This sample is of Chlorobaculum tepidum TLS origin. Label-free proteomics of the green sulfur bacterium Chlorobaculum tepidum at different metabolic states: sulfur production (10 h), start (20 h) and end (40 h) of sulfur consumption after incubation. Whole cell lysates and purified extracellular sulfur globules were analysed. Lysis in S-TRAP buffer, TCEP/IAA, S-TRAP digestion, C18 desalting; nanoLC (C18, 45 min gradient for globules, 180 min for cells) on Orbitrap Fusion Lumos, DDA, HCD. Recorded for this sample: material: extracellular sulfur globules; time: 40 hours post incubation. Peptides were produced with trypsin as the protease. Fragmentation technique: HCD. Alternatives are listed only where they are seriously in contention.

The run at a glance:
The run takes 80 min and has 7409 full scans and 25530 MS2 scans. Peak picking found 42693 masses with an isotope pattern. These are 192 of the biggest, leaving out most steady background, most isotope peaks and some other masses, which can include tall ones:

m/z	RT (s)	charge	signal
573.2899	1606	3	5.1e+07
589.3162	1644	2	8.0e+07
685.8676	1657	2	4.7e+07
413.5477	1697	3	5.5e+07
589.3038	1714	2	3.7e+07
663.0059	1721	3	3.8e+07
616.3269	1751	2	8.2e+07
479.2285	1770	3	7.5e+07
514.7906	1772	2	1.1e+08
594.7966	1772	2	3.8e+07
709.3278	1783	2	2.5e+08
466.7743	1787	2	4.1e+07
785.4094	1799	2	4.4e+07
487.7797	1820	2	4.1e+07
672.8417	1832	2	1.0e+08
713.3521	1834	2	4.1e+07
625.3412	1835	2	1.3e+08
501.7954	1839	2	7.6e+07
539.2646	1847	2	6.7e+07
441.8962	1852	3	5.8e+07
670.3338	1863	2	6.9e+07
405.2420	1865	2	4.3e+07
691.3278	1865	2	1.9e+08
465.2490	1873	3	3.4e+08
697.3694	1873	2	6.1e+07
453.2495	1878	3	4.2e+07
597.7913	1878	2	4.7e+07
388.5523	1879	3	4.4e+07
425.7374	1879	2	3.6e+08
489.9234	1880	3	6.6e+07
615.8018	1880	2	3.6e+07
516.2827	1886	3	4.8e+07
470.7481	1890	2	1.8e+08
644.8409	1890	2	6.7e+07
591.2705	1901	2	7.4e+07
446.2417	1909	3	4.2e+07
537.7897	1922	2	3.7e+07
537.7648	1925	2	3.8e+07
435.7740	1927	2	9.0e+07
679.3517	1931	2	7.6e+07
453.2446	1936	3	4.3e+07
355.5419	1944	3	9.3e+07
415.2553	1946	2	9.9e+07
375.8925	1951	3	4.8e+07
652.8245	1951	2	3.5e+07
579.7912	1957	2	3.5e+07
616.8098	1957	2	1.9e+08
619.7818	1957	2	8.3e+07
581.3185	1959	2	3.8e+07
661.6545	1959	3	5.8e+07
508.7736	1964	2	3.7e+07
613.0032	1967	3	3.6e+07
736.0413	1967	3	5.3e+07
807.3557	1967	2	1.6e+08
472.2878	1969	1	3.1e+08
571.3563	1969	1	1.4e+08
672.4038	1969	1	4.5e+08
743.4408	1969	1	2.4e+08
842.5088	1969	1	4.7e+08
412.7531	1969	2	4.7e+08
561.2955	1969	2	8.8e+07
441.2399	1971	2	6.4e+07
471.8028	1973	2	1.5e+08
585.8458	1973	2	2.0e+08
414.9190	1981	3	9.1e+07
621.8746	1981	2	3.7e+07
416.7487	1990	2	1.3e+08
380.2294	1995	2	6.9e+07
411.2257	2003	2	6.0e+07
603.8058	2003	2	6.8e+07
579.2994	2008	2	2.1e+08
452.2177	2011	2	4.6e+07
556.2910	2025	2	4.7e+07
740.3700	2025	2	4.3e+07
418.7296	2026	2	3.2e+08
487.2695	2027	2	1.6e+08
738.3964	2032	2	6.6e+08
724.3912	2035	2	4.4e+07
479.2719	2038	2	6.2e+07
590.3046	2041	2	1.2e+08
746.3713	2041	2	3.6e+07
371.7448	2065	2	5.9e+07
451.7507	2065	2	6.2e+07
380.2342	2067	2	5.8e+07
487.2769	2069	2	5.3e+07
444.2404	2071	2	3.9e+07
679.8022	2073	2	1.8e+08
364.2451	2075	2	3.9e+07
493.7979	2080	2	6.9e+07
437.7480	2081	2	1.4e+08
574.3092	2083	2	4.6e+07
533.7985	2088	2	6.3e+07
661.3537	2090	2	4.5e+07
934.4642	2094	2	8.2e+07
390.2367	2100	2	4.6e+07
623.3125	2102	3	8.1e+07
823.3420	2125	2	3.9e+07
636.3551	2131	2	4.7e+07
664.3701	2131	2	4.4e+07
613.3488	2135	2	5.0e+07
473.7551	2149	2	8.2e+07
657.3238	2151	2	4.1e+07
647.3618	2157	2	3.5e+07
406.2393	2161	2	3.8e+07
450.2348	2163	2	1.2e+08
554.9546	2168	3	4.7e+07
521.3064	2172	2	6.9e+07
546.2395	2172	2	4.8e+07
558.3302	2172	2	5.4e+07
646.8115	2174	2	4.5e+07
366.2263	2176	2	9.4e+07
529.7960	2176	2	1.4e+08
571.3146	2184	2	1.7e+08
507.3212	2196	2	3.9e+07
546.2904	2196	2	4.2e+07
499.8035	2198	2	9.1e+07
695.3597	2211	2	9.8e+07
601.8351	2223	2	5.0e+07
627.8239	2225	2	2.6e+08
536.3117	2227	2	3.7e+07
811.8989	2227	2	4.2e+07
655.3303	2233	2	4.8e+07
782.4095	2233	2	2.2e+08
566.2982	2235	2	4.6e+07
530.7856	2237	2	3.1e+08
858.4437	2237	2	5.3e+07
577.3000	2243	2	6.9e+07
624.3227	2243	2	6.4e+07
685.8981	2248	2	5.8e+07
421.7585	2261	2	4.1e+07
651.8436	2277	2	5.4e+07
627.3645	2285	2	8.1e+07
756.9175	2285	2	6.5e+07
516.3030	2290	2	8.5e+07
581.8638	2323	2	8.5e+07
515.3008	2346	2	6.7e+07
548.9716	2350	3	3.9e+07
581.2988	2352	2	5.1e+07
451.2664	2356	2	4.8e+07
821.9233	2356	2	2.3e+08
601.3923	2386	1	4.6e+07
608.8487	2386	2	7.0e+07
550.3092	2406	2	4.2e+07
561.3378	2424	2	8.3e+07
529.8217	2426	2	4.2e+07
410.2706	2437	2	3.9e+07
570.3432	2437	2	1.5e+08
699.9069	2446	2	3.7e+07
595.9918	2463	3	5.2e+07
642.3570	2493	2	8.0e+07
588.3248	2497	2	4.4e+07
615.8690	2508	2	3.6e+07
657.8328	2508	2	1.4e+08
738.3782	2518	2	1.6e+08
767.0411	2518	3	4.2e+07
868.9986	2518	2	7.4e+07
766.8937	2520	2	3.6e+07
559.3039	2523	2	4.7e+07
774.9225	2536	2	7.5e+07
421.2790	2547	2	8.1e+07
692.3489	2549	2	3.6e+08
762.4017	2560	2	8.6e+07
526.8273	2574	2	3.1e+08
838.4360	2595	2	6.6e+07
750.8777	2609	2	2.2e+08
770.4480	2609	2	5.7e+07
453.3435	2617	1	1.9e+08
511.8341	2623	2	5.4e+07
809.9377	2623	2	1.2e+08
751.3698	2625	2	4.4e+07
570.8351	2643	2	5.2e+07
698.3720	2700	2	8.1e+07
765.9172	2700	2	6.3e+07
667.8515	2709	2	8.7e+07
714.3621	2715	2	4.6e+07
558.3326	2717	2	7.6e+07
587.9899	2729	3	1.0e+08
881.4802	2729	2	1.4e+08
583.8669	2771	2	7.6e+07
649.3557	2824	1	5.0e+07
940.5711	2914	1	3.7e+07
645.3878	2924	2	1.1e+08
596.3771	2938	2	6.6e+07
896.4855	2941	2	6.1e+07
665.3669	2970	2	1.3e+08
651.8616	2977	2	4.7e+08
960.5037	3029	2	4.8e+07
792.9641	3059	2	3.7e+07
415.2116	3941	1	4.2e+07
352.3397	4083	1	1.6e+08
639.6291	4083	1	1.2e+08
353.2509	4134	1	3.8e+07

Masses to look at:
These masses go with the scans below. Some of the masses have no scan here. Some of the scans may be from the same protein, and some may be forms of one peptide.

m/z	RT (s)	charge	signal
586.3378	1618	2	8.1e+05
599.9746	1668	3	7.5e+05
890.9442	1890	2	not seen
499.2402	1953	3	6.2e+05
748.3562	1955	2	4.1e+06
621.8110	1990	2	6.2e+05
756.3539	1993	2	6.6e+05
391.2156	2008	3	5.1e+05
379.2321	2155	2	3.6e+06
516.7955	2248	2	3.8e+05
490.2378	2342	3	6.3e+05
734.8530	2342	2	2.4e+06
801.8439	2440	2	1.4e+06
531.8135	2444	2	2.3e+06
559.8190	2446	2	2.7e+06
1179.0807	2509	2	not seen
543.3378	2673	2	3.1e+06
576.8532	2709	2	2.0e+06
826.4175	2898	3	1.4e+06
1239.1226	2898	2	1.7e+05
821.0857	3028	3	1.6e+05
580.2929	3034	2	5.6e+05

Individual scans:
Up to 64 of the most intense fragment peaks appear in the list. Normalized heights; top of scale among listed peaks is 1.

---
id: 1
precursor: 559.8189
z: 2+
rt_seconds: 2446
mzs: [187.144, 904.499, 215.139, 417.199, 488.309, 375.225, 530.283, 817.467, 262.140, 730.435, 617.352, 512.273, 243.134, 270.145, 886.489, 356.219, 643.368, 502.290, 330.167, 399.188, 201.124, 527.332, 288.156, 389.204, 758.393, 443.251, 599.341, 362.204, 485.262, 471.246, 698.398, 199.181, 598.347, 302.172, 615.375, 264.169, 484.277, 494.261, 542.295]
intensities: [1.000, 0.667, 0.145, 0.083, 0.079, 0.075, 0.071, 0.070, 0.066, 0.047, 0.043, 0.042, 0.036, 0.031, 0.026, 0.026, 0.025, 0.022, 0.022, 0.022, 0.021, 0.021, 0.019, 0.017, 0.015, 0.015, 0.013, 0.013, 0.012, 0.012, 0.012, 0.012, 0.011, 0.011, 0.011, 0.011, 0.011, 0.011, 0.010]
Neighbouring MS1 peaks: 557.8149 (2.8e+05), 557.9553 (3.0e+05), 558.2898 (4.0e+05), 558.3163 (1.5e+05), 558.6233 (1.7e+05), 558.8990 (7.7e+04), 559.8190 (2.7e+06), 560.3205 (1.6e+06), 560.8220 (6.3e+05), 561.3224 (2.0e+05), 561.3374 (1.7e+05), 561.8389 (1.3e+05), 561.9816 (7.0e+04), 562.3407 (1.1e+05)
Possible sequences:
- TISSLELLDK: 0.99
Peaks accounted for:
187.144 → a2
201.124 → int. IS
215.139 → b2
243.134 → int. LE
262.140 → y2
270.145 → int. ISS-H2O
288.156 → int. ISS
302.172 → b3
330.167 → int. SLE
356.219 → int. LEL
375.225 → y3
389.204 → b4
417.199 → int. SSLE
443.251 → int. SLEL
471.246 → int. ELLD
484.277 → b5-H2O
488.309 → y4
502.290 → b5
599.341 → y5-H2O
617.352 → y5
730.435 → y6
817.467 → y7
886.489 → y8-H2O
904.499 → y8

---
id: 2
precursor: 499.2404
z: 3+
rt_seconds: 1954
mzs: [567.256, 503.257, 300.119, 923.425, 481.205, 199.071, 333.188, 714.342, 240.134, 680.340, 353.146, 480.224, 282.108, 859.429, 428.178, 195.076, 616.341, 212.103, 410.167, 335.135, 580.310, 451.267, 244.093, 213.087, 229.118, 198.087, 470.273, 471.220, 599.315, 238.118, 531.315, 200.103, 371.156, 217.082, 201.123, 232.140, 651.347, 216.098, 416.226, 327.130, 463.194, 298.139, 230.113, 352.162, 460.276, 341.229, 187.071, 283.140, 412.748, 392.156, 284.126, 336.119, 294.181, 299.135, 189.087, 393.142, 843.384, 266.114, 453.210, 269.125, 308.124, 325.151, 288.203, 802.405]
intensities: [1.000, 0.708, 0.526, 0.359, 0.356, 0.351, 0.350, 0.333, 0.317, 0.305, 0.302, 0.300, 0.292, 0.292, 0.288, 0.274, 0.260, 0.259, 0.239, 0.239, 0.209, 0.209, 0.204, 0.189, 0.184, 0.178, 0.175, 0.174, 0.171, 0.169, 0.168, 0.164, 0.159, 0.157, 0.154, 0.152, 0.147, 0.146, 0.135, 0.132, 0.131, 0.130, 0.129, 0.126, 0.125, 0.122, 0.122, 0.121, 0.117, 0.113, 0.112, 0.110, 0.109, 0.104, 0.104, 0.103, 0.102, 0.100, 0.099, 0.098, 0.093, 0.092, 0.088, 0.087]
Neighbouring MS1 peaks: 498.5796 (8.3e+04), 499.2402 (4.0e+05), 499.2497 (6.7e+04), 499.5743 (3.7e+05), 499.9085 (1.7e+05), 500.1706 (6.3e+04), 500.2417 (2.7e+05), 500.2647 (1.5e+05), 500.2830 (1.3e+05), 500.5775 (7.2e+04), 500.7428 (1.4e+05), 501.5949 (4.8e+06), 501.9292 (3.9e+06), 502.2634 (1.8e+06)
Possible sequences:
- GTVESVGGELSM[Oxidation]TGR: 0.90
Peaks accounted for:
232.140 → y2
240.134 → b3-H2O
244.093 → int. GGE
333.188 → y3
393.142 → int. SM[Oxidation]TG
416.226 → y4-CH4SO
453.210 → y9-H2O++
463.194 → y4-NH3
480.224 → y4
503.257 → y5-CH4SO
567.256 → y5
616.341 → y6-CH4SO
680.340 → y6
802.405 → y8-CH4SO
859.429 → y9-CH4SO
923.425 → y9

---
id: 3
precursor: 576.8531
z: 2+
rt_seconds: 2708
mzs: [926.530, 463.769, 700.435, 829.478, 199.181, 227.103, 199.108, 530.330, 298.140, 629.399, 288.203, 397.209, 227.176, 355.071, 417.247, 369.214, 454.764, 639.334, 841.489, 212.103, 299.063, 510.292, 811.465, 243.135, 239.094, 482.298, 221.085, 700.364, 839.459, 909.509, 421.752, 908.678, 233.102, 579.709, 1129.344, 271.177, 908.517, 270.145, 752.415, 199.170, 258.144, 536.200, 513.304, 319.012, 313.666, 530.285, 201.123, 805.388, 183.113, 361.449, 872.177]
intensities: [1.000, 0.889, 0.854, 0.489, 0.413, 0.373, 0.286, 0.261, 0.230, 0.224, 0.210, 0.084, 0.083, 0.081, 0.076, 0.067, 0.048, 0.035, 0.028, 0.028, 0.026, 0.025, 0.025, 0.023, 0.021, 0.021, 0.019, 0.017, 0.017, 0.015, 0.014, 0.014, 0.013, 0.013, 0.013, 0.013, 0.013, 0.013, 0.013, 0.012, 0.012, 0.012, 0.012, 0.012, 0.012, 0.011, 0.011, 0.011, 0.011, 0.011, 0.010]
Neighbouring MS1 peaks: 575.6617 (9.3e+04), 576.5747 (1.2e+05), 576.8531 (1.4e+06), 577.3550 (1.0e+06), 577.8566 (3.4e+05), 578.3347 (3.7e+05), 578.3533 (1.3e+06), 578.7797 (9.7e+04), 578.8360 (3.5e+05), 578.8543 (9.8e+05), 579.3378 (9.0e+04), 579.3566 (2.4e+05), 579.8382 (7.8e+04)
Possible sequences:
- LIPEAVLEIR: 0.99
Peaks accounted for:
199.108 → int. PE-CO
199.181 → a2
227.103 → int. PE
227.176 → b2
243.135 → int. LE
271.177 → y2-NH3
288.203 → y2
298.140 → int. PEA
397.209 → int. PEAV
417.247 → y3
454.764 → y8-H2O++
463.769 → y8++
510.292 → int. PEAVL
513.304 → y4-NH3
530.330 → y4
629.399 → y5
639.334 → int. PEAVLE
700.435 → y6
811.465 → y7-H2O
829.478 → y7
908.517 → y8-H2O
909.509 → y8-NH3
926.530 → y8

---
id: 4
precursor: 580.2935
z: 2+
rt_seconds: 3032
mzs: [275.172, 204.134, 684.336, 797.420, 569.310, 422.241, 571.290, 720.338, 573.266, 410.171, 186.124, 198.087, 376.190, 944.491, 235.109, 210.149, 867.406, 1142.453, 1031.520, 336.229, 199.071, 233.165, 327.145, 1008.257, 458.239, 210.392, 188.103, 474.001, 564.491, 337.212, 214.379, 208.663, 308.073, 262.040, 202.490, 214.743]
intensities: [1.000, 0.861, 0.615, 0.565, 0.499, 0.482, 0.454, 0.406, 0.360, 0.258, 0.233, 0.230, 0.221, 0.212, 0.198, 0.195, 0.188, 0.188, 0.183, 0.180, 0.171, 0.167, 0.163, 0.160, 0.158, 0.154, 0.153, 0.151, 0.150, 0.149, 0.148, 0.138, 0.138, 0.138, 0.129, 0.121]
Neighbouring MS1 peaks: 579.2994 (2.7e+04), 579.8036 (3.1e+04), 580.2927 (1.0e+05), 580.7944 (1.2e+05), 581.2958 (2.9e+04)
Possible sequences:
- QSFLDFFAGK: 0.99
Peaks accounted for:
186.124 → y2-H2O
188.103 → a2
198.087 → b2-H2O
199.071 → b2-NH3
204.134 → y2
235.109 → int. SF
275.172 → y3
376.190 → int. FLD
410.171 → int. DFF
422.241 → y4
458.239 → b4-H2O
569.310 → y5
571.290 → p-H2O++
573.266 → b5-H2O
684.336 → y6
720.338 → b6-H2O
797.420 → y7
867.406 → b7-H2O
944.491 → y8
1031.520 → y9

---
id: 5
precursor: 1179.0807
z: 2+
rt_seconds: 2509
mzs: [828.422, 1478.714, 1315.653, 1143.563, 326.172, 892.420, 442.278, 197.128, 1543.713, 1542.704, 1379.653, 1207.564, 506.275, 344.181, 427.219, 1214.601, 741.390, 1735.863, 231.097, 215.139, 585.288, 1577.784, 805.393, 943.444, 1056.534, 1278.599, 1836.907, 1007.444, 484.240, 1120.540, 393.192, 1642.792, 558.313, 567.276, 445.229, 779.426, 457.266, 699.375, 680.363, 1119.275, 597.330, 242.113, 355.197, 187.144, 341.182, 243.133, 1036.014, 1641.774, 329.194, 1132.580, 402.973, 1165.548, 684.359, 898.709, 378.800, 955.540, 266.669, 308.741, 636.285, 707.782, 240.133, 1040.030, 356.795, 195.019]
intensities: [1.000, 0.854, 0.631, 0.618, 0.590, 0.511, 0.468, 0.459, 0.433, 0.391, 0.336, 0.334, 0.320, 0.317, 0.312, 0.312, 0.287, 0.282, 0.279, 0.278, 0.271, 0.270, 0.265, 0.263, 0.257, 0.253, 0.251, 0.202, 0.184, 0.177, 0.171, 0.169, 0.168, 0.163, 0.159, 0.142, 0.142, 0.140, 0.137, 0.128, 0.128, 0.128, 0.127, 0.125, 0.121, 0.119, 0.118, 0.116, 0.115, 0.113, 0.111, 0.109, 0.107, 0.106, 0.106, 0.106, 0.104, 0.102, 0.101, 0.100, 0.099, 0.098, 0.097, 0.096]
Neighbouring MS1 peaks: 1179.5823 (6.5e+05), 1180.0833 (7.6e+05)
Possible sequences:
- ITELTGTVYTASLDSPSDIAM[Oxidation]R: 0.99
Peaks accounted for:
187.144 → a2
197.128 → b2-H2O
215.139 → b2
326.172 → b3-H2O
329.194 → y3-CH4SO
344.181 → b3
393.192 → y3
442.278 → y4-CH4SO
445.229 → int. TELT
457.266 → b4
484.240 → int. PSDIA
506.275 → y4
558.313 → b5
597.330 → b6-H2O
741.390 → y7-CH4SO
805.393 → y7
828.422 → y8-CH4SO
892.420 → y8
943.444 → y9-CH4SO
1007.444 → y9
1056.534 → y10-CH4SO
1120.540 → y10
1132.580 → b11-H2O
1143.563 → y11-CH4SO
1207.564 → y11
1214.601 → y12-CH4SO
1278.599 → y12
1315.653 → y13-CH4SO
1379.653 → y13
1478.714 → y14-CH4SO
1542.704 → y14
1543.713 → y14 isotope
1577.784 → y15-CH4SO
1641.774 → y15
1836.907 → y18-CH4SO

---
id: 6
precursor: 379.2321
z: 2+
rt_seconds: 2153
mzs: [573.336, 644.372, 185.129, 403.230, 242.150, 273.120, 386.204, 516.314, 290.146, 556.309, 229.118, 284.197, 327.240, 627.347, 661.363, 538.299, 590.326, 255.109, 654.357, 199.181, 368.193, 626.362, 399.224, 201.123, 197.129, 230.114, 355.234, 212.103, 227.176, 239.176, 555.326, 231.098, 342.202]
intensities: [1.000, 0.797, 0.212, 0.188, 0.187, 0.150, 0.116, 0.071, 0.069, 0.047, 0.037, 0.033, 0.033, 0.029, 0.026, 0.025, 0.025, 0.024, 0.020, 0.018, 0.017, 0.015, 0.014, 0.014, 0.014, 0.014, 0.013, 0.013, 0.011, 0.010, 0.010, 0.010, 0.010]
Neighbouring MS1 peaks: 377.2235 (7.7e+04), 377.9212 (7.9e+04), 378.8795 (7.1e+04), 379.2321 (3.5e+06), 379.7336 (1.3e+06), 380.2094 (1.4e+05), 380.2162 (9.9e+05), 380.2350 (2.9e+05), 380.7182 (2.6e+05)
Possible sequences:
- LAGLLDR: 0.99
Peaks accounted for:
185.129 → b2
199.181 → int. LL-CO
201.123 → int. LD-CO
227.176 → int. LL
229.118 → int. LD
242.150 → b3
273.120 → y2-NH3
284.197 → int. GLL
290.146 → y2
327.240 → a4
342.202 → int. LLD
355.234 → b4
386.204 → y3-NH3
399.224 → int. GLLD
403.230 → y3
516.314 → y4
555.326 → y5-H2O
556.309 → y5-NH3
573.336 → y5
626.362 → y6-H2O
627.347 → y6-NH3
644.372 → y6

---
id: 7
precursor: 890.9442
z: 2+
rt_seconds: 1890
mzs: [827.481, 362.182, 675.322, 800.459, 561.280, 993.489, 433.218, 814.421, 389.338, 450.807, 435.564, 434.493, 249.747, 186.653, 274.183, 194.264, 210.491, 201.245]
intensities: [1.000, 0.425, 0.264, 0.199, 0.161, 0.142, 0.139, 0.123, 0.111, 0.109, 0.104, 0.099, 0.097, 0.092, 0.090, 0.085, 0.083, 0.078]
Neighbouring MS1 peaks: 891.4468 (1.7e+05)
Possible sequences:
- [Gln->pyro-Glu]-QIHAQNIAATGDTSATAK: 0.90
Peaks accounted for:
362.182 → b3
433.218 → b4
561.280 → b5
675.322 → b6
993.489 → y11

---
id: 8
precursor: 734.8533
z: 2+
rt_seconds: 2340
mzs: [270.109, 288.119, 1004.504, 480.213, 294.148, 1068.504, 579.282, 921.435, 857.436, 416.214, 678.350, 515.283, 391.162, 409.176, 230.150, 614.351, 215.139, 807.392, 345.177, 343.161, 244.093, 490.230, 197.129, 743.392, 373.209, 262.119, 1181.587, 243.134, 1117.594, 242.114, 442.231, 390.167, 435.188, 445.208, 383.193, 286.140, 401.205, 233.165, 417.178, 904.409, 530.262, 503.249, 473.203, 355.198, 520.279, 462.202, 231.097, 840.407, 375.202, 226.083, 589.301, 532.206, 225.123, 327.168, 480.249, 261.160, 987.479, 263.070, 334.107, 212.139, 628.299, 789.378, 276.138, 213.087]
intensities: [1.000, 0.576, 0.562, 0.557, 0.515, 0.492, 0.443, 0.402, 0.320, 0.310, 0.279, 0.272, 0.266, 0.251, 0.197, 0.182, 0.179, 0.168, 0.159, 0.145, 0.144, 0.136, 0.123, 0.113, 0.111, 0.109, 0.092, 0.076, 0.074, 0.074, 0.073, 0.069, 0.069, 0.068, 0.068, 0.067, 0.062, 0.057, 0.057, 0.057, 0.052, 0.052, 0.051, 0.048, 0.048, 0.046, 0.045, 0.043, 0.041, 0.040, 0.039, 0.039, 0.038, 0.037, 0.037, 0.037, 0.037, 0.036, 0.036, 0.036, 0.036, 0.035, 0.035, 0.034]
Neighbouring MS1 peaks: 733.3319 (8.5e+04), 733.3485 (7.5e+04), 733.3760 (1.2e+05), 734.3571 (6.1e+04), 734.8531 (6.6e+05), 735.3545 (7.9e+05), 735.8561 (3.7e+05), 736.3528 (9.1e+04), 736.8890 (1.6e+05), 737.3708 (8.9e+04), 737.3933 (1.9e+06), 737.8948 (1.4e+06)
Possible sequences:
- GTEIFNEVVADM[Oxidation]K: 0.99
Peaks accounted for:
213.087 → int. TE-H2O
215.139 → int. EI-CO
225.123 → int. EI-H2O
226.083 → int. NE-H2O
230.150 → y2-CH4SO
231.097 → int. TE
233.165 → int. IF-CO
243.134 → int. EI
244.093 → int. NE
261.160 → int. IF
262.119 → int. FN
263.070 → int. DM[Oxidation]
270.109 → b3-H2O
276.138 → y2-H2O
286.140 → int. VAD
288.119 → b3
294.148 → y2
334.107 → int. ADM[Oxidation]
343.161 → int. NEV
345.177 → y3-CH4SO
373.209 → a4
375.202 → int. IFN
383.193 → b4-H2O
391.162 → y3-H2O
401.205 → b4
409.176 → y3
416.214 → y4-CH4SO
442.231 → int. NEVV
462.202 → y4-H2O
480.213 → y4
490.230 → int. FNEV
515.283 → y5-CH4SO
530.262 → b5-H2O
579.282 → y5
614.351 → y6-CH4SO
678.350 → y6
743.392 → y7-CH4SO
789.378 → y7-H2O
807.392 → y7
857.436 → y8-CH4SO
904.409 → y8-NH3
921.435 → y8
1004.504 → y9-CH4SO
1068.504 → y9
1117.594 → y10-CH4SO
1181.587 → y10

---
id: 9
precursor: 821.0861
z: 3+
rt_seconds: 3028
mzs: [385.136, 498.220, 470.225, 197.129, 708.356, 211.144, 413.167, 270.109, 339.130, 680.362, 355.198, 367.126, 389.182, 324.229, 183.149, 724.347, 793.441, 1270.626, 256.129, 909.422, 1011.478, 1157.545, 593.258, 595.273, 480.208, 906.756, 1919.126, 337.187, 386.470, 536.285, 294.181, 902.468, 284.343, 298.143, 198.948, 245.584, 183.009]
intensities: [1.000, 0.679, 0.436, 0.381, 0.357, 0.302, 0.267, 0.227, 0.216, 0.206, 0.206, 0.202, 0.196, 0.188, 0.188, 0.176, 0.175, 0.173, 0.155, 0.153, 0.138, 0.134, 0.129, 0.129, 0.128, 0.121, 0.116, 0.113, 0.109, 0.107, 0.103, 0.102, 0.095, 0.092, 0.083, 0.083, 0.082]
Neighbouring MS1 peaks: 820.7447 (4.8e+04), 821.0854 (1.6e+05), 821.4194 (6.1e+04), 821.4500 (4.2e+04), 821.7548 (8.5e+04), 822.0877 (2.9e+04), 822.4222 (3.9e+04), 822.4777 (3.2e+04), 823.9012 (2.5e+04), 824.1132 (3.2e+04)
Possible sequences:
- SAPVIPAEDPTLLFTNAGMNQFK: 0.90
Peaks accounted for:
256.129 → b3
294.181 → y2
337.187 → b4-H2O
355.198 → b4
536.285 → y4
724.347 → y6
909.422 → y8
1157.545 → y10
1270.626 → y11

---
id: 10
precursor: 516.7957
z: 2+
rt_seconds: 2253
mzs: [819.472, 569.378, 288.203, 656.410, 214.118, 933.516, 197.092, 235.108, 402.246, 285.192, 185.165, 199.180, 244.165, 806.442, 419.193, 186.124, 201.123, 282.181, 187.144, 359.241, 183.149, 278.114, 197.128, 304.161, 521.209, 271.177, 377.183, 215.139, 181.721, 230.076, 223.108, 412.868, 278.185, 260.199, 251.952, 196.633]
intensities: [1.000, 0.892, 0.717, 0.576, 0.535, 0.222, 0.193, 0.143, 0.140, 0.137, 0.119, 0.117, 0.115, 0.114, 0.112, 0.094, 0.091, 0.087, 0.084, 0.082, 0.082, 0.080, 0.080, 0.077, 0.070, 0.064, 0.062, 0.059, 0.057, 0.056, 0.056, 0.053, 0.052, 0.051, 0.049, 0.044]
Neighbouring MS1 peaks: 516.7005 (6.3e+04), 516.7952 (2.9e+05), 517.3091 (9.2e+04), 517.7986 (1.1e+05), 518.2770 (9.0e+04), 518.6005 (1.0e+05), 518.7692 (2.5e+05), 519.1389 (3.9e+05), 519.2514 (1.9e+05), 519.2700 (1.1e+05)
Possible sequences:
- VNYSPLAIR: 0.99
Peaks accounted for:
186.124 → a2
197.092 → b2-NH3
214.118 → b2
271.177 → y2-NH3
278.114 → int. NY
282.181 → int. PLA
285.192 → y5++
288.203 → y2
359.241 → y3
377.183 → b3
569.378 → y5
656.410 → y6
819.472 → y7
933.516 → y8

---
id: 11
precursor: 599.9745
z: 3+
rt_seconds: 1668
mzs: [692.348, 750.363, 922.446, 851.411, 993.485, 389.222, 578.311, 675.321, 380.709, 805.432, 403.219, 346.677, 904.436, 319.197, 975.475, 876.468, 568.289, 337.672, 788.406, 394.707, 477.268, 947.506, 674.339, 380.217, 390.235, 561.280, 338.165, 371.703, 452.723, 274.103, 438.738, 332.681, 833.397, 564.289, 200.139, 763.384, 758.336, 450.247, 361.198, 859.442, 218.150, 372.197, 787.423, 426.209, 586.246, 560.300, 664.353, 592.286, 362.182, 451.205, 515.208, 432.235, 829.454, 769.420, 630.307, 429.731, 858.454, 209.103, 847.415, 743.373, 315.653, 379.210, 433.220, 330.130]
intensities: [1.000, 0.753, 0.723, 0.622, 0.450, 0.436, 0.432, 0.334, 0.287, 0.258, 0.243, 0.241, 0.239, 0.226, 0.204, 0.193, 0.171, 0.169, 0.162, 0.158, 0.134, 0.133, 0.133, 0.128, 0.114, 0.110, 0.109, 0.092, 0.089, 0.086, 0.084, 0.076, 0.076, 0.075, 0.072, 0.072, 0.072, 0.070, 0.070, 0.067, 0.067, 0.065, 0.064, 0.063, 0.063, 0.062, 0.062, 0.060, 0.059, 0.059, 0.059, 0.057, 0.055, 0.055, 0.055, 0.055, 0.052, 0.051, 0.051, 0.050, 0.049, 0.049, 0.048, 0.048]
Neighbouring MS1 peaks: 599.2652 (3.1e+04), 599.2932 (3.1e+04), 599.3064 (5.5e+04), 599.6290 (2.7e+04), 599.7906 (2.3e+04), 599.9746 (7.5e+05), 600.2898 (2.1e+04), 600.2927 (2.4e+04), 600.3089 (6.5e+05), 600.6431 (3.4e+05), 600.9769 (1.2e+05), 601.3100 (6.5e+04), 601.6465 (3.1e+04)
Against scan 7, the neutral mass is about 17.03 Da heavier. The peaks in common include that scan's y11. Moved by the same mass: scan 7's b3 to 379.210, b4 to 450.247, b6 to 692.348.
Possible sequences:
- QIHAQNIAATGDTSATAK: 0.99
Peaks accounted for:
200.139 → y2-H2O
209.103 → int. HA
218.150 → y2
274.103 → int. TGD
319.197 → y3
337.672 → b6-H2O++
338.165 → b6-NH3++
346.677 → b6++
361.198 → b3-H2O
362.182 → b3-NH3
379.210 → b3
390.235 → y4
394.707 → b7-NH3++
403.219 → b7++
426.209 → y9++
429.731 → b8-H2O++
432.235 → b4-H2O
433.220 → b4-NH3
438.738 → b8++
450.247 → b4
451.205 → int. HAQN
452.723 → y10-H2O++
477.268 → y5
561.280 → b5-NH3
664.353 → a6
674.339 → b6-H2O
675.321 → b6-NH3
692.348 → b6
750.363 → y8
787.423 → b7-H2O
788.406 → b7-NH3
805.432 → b7
833.397 → y9-H2O
851.411 → y9
858.454 → b8-H2O
859.442 → b8-NH3
876.468 → b8
904.436 → y10-H2O
922.446 → y10
947.506 → b9
975.475 → y11-H2O
993.485 → y11

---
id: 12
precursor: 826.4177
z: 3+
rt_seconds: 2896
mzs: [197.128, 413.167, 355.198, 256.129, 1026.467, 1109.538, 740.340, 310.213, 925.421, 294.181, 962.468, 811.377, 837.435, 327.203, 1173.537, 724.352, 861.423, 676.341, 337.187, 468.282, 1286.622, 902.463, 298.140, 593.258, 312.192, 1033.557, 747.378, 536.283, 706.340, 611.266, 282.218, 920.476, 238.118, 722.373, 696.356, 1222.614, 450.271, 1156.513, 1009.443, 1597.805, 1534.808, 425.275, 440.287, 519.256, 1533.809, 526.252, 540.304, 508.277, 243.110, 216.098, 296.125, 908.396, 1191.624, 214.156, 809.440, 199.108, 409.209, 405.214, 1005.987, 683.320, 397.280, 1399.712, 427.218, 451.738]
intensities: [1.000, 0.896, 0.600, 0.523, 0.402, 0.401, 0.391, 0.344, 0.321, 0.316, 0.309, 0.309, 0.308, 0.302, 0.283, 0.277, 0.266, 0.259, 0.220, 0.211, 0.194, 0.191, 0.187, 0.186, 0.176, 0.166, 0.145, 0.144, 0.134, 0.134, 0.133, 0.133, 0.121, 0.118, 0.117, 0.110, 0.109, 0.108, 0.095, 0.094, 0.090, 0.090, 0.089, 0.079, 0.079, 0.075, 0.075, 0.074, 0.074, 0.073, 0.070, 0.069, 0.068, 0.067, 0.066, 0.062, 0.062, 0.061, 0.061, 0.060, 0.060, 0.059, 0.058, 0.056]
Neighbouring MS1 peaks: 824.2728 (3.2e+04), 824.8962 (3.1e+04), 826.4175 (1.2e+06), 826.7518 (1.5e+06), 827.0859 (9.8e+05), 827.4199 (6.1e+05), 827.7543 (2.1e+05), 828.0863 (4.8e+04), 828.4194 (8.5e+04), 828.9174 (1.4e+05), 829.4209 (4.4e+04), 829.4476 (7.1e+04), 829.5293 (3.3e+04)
Compared with scan 9, this peptide measures about 15.99 Da heavier. Shared peaks include scan 9's b3, b4, y2 and y4. Shifted by that mass: scan 9's y6 to 740.340, y8 to 925.421, y10 to 1173.537, y11 to 1286.622.
Possible sequences:
- SAPVIPAEDPTLLFTNAGM[Oxidation]NQFK: 0.99
Peaks accounted for:
238.118 → b3-H2O
243.110 → int. NAG
256.129 → b3
294.181 → y2
298.140 → int. PAE
310.213 → int. PVI
312.192 → int. PTL
327.203 → a4
337.187 → b4-H2O
355.198 → b4
405.214 → y3-NH3
413.167 → int. PAED
425.275 → int. PTLL
427.218 → int. DPTL
440.287 → a5
450.271 → b5-H2O
468.282 → b5
519.256 → y4-NH3
536.283 → y4
611.266 → int. PAEDPT
676.341 → y6-CH4SO
683.320 → y5
740.340 → y6
747.378 → y7-CH4SO
811.377 → y7
861.423 → y8-CH4SO
908.396 → y8-NH3
925.421 → y8
962.468 → y9-CH4SO
1009.443 → y9-NH3
1026.467 → y9
1109.538 → y10-CH4SO
1156.513 → y10-NH3
1173.537 → y10
1191.624 → b12
1222.614 → y11-CH4SO
1286.622 → y11
1399.712 → y12
1533.809 → y14-CH4SO
1534.808 → b15-H2O
1597.805 → y14

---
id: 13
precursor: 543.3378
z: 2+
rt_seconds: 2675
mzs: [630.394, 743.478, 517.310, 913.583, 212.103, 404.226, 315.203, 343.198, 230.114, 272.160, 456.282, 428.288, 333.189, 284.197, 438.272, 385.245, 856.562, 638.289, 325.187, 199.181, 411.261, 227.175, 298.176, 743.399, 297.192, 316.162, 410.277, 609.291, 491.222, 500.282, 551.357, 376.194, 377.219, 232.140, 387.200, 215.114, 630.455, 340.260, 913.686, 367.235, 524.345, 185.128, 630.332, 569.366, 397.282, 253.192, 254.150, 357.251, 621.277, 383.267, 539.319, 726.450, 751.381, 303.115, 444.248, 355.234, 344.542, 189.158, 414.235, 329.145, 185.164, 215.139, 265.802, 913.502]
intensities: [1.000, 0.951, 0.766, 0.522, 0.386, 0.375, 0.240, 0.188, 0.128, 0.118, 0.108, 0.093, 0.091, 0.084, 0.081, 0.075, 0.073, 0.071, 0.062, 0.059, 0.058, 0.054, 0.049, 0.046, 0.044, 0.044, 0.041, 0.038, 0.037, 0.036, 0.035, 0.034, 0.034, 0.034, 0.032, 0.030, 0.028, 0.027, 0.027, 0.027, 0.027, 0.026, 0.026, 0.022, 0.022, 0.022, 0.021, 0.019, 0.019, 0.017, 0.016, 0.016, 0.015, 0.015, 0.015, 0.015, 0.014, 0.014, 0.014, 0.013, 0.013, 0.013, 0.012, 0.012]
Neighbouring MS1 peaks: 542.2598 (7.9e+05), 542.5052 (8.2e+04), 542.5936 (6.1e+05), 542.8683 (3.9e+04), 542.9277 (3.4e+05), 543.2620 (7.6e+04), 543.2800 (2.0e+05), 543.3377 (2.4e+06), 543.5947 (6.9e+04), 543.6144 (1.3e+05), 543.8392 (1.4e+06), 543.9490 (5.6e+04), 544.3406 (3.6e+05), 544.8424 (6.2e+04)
Possible sequences:
- ATGLLILATGR: 0.99
Peaks accounted for:
185.128 → int. LA
199.181 → int. LL-CO
212.103 → b3-H2O
215.114 → y2-NH3
227.175 → int. LL
230.114 → b3
232.140 → y2
254.150 → int. TGL-H2O
272.160 → int. TGL
284.197 → int. GLL
315.203 → a4
316.162 → y3-NH3
325.187 → b4-H2O
333.189 → y3
340.260 → int. LLI
343.198 → b4
385.245 → int. TGLL
387.200 → y4-NH3
397.282 → int. GLLI
404.226 → y4
428.288 → a5
438.272 → b5-H2O
456.282 → b5
500.282 → y5-NH3
517.310 → y5
551.357 → b6-H2O
569.366 → b6
630.394 → y6
726.450 → y7-NH3
743.478 → y7
856.562 → y8
913.583 → y9

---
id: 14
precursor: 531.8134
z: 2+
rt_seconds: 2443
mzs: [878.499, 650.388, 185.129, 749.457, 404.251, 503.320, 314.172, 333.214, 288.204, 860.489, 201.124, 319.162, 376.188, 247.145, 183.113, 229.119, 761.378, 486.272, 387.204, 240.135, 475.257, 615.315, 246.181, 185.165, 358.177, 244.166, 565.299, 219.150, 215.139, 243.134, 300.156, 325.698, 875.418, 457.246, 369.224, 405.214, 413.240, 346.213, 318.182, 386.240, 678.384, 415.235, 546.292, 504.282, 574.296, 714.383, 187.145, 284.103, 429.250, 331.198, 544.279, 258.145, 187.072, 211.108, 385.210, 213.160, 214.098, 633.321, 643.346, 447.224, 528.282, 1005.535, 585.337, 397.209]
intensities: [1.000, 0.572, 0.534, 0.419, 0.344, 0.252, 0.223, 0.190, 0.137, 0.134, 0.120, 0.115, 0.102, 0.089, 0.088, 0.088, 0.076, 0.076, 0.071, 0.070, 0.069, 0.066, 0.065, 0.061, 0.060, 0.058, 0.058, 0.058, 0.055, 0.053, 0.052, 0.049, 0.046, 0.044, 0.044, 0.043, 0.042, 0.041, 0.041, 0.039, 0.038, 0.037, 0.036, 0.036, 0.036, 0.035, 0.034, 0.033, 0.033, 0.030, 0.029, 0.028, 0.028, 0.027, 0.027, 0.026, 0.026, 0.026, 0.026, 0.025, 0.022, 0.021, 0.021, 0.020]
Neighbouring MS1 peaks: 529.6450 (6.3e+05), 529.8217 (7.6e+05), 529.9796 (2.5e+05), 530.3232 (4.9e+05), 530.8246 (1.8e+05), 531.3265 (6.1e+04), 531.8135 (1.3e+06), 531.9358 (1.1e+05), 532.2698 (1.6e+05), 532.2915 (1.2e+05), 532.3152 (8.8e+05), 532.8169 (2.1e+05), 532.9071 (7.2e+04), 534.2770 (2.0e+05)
Possible sequences:
- AIEVFVASVK: 0.99
Peaks accounted for:
185.129 → b2
201.124 → int. EV-CO
211.108 → int. EV-H2O
215.139 → int. IE-CO
219.150 → int. VF-CO
229.119 → int. EV
240.135 → int. VAS-H2O
243.134 → int. IE
246.181 → y2
247.145 → int. VF
258.145 → int. VAS
314.172 → b3
318.182 → int. FVA
325.698 → y6++
333.214 → y3
346.213 → int. VFV
358.177 → int. EVF-H2O
376.188 → int. EVF
386.240 → y4-H2O
404.251 → y4
405.214 → int. FVAS
413.240 → b4
475.257 → int. EVFV
503.320 → y5
650.388 → y6
749.457 → y7
860.489 → y8-H2O
878.499 → y8

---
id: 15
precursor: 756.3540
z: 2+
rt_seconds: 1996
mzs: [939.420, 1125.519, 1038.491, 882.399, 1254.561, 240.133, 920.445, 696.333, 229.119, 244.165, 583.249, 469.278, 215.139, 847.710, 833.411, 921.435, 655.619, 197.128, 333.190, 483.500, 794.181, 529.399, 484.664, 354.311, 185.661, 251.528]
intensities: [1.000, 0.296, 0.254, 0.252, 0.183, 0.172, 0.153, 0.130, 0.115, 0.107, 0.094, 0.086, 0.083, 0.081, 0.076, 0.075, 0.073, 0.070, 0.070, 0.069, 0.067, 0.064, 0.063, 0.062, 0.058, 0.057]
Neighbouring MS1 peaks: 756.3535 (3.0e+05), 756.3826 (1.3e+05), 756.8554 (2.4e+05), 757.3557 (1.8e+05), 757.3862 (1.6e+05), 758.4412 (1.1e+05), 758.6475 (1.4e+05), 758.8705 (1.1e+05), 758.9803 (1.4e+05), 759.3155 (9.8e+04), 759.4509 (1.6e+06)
Against scan 2, the neutral mass is about 15.99 Da heavier. Shared peaks include that scan's y3. Shifted by that mass: that scan's y5 to 583.249, y6 to 696.333, y9 to 939.420.
Possible sequences:
- GTVESVGGELSM[Dioxidation]TGR: 0.85
Peaks accounted for:
229.119 → int. VE
240.133 → b3-H2O
333.190 → y3
583.249 → y5
696.333 → y6
882.399 → y8
939.420 → y9
1038.491 → y10
1125.519 → y11
1254.561 → y12

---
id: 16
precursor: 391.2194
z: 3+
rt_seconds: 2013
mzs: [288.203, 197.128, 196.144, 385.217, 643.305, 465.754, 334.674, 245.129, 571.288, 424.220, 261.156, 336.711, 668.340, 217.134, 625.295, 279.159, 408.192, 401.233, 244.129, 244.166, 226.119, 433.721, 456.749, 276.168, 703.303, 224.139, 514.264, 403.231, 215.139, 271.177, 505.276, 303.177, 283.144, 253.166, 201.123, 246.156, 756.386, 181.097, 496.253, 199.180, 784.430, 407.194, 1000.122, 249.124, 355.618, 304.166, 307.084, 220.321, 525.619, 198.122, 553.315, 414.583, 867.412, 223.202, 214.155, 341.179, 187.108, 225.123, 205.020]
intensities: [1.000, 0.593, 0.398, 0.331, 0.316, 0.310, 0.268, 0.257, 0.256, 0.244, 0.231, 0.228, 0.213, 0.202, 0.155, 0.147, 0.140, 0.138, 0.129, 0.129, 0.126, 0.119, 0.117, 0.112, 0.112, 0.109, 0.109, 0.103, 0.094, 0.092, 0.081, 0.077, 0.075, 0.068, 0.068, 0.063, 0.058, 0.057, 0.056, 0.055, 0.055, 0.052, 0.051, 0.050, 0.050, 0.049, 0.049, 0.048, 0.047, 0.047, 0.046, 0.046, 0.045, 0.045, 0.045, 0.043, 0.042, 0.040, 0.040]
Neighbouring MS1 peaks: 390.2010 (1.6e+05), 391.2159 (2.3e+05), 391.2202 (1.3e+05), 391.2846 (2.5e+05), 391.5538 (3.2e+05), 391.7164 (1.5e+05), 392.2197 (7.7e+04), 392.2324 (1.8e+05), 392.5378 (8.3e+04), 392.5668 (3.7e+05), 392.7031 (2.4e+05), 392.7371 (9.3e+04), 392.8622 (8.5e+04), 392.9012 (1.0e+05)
Possible sequences: unassigned

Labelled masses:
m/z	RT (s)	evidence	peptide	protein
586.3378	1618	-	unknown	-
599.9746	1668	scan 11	QIHAQNIAATGDTSATAK	thiC
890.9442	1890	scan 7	[Gln->pyro-Glu]-QIHAQNIAATGDTSATAK	thiC
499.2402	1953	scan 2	GTVESVGGELSM[Oxidation]TGR	thiC
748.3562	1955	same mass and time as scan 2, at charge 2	GTVESVGGELSM[Oxidation]TGR	thiC
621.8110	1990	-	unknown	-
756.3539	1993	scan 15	GTVESVGGELSM[Dioxidation]TGR	thiC
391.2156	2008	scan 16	unknown	-
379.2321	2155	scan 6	LAGLLDR	alaS
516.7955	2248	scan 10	VNYSPLAIR	Zinc metallopeptidase (Q8KEA3)
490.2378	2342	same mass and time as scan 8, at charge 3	GTEIFNEVVADM[Oxidation]K	alaS
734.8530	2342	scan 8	GTEIFNEVVADM[Oxidation]K	alaS
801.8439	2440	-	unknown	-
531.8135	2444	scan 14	AIEVFVASVK	alaS
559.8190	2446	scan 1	TISSLELLDK	truB
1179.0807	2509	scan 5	ITELTGTVYTASLDSPSDIAM[Oxidation]R	alaS
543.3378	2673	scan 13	ATGLLILATGR	truB
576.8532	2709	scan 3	LIPEAVLEIR	YecA family protein (Q8KA93)
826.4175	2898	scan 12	SAPVIPAEDPTLLFTNAGM[Oxidation]NQFK	alaS
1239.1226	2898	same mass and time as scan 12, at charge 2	SAPVIPAEDPTLLFTNAGM[Oxidation]NQFK	alaS
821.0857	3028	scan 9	SAPVIPAEDPTLLFTNAGMNQFK	alaS
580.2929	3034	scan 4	QSFLDFFAGK	alaS

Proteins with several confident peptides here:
- Scans 1 and 13: 2 peptides of tRNA pseudouridine synthase B (truB, Q8KFS9). These scans cover residues 57-67 and 71-80 of its 240 residues.
- Scans 2, 7, 11 and 15: 2 peptides of Phosphomethylpyrimidine synthase (thiC, Q8KCH9). These scans cover residues 87-101 and 516-533 of its 556 residues.
- Scans 4, 5, 6, 8, 9, 12 and 14: 6 peptides of Alanine--tRNA ligase (alaS, Q8KG04). These scans cover residues 8-17, 24-46, 254-275, 367-379, 758-764 and 872-881 of its 885 residues.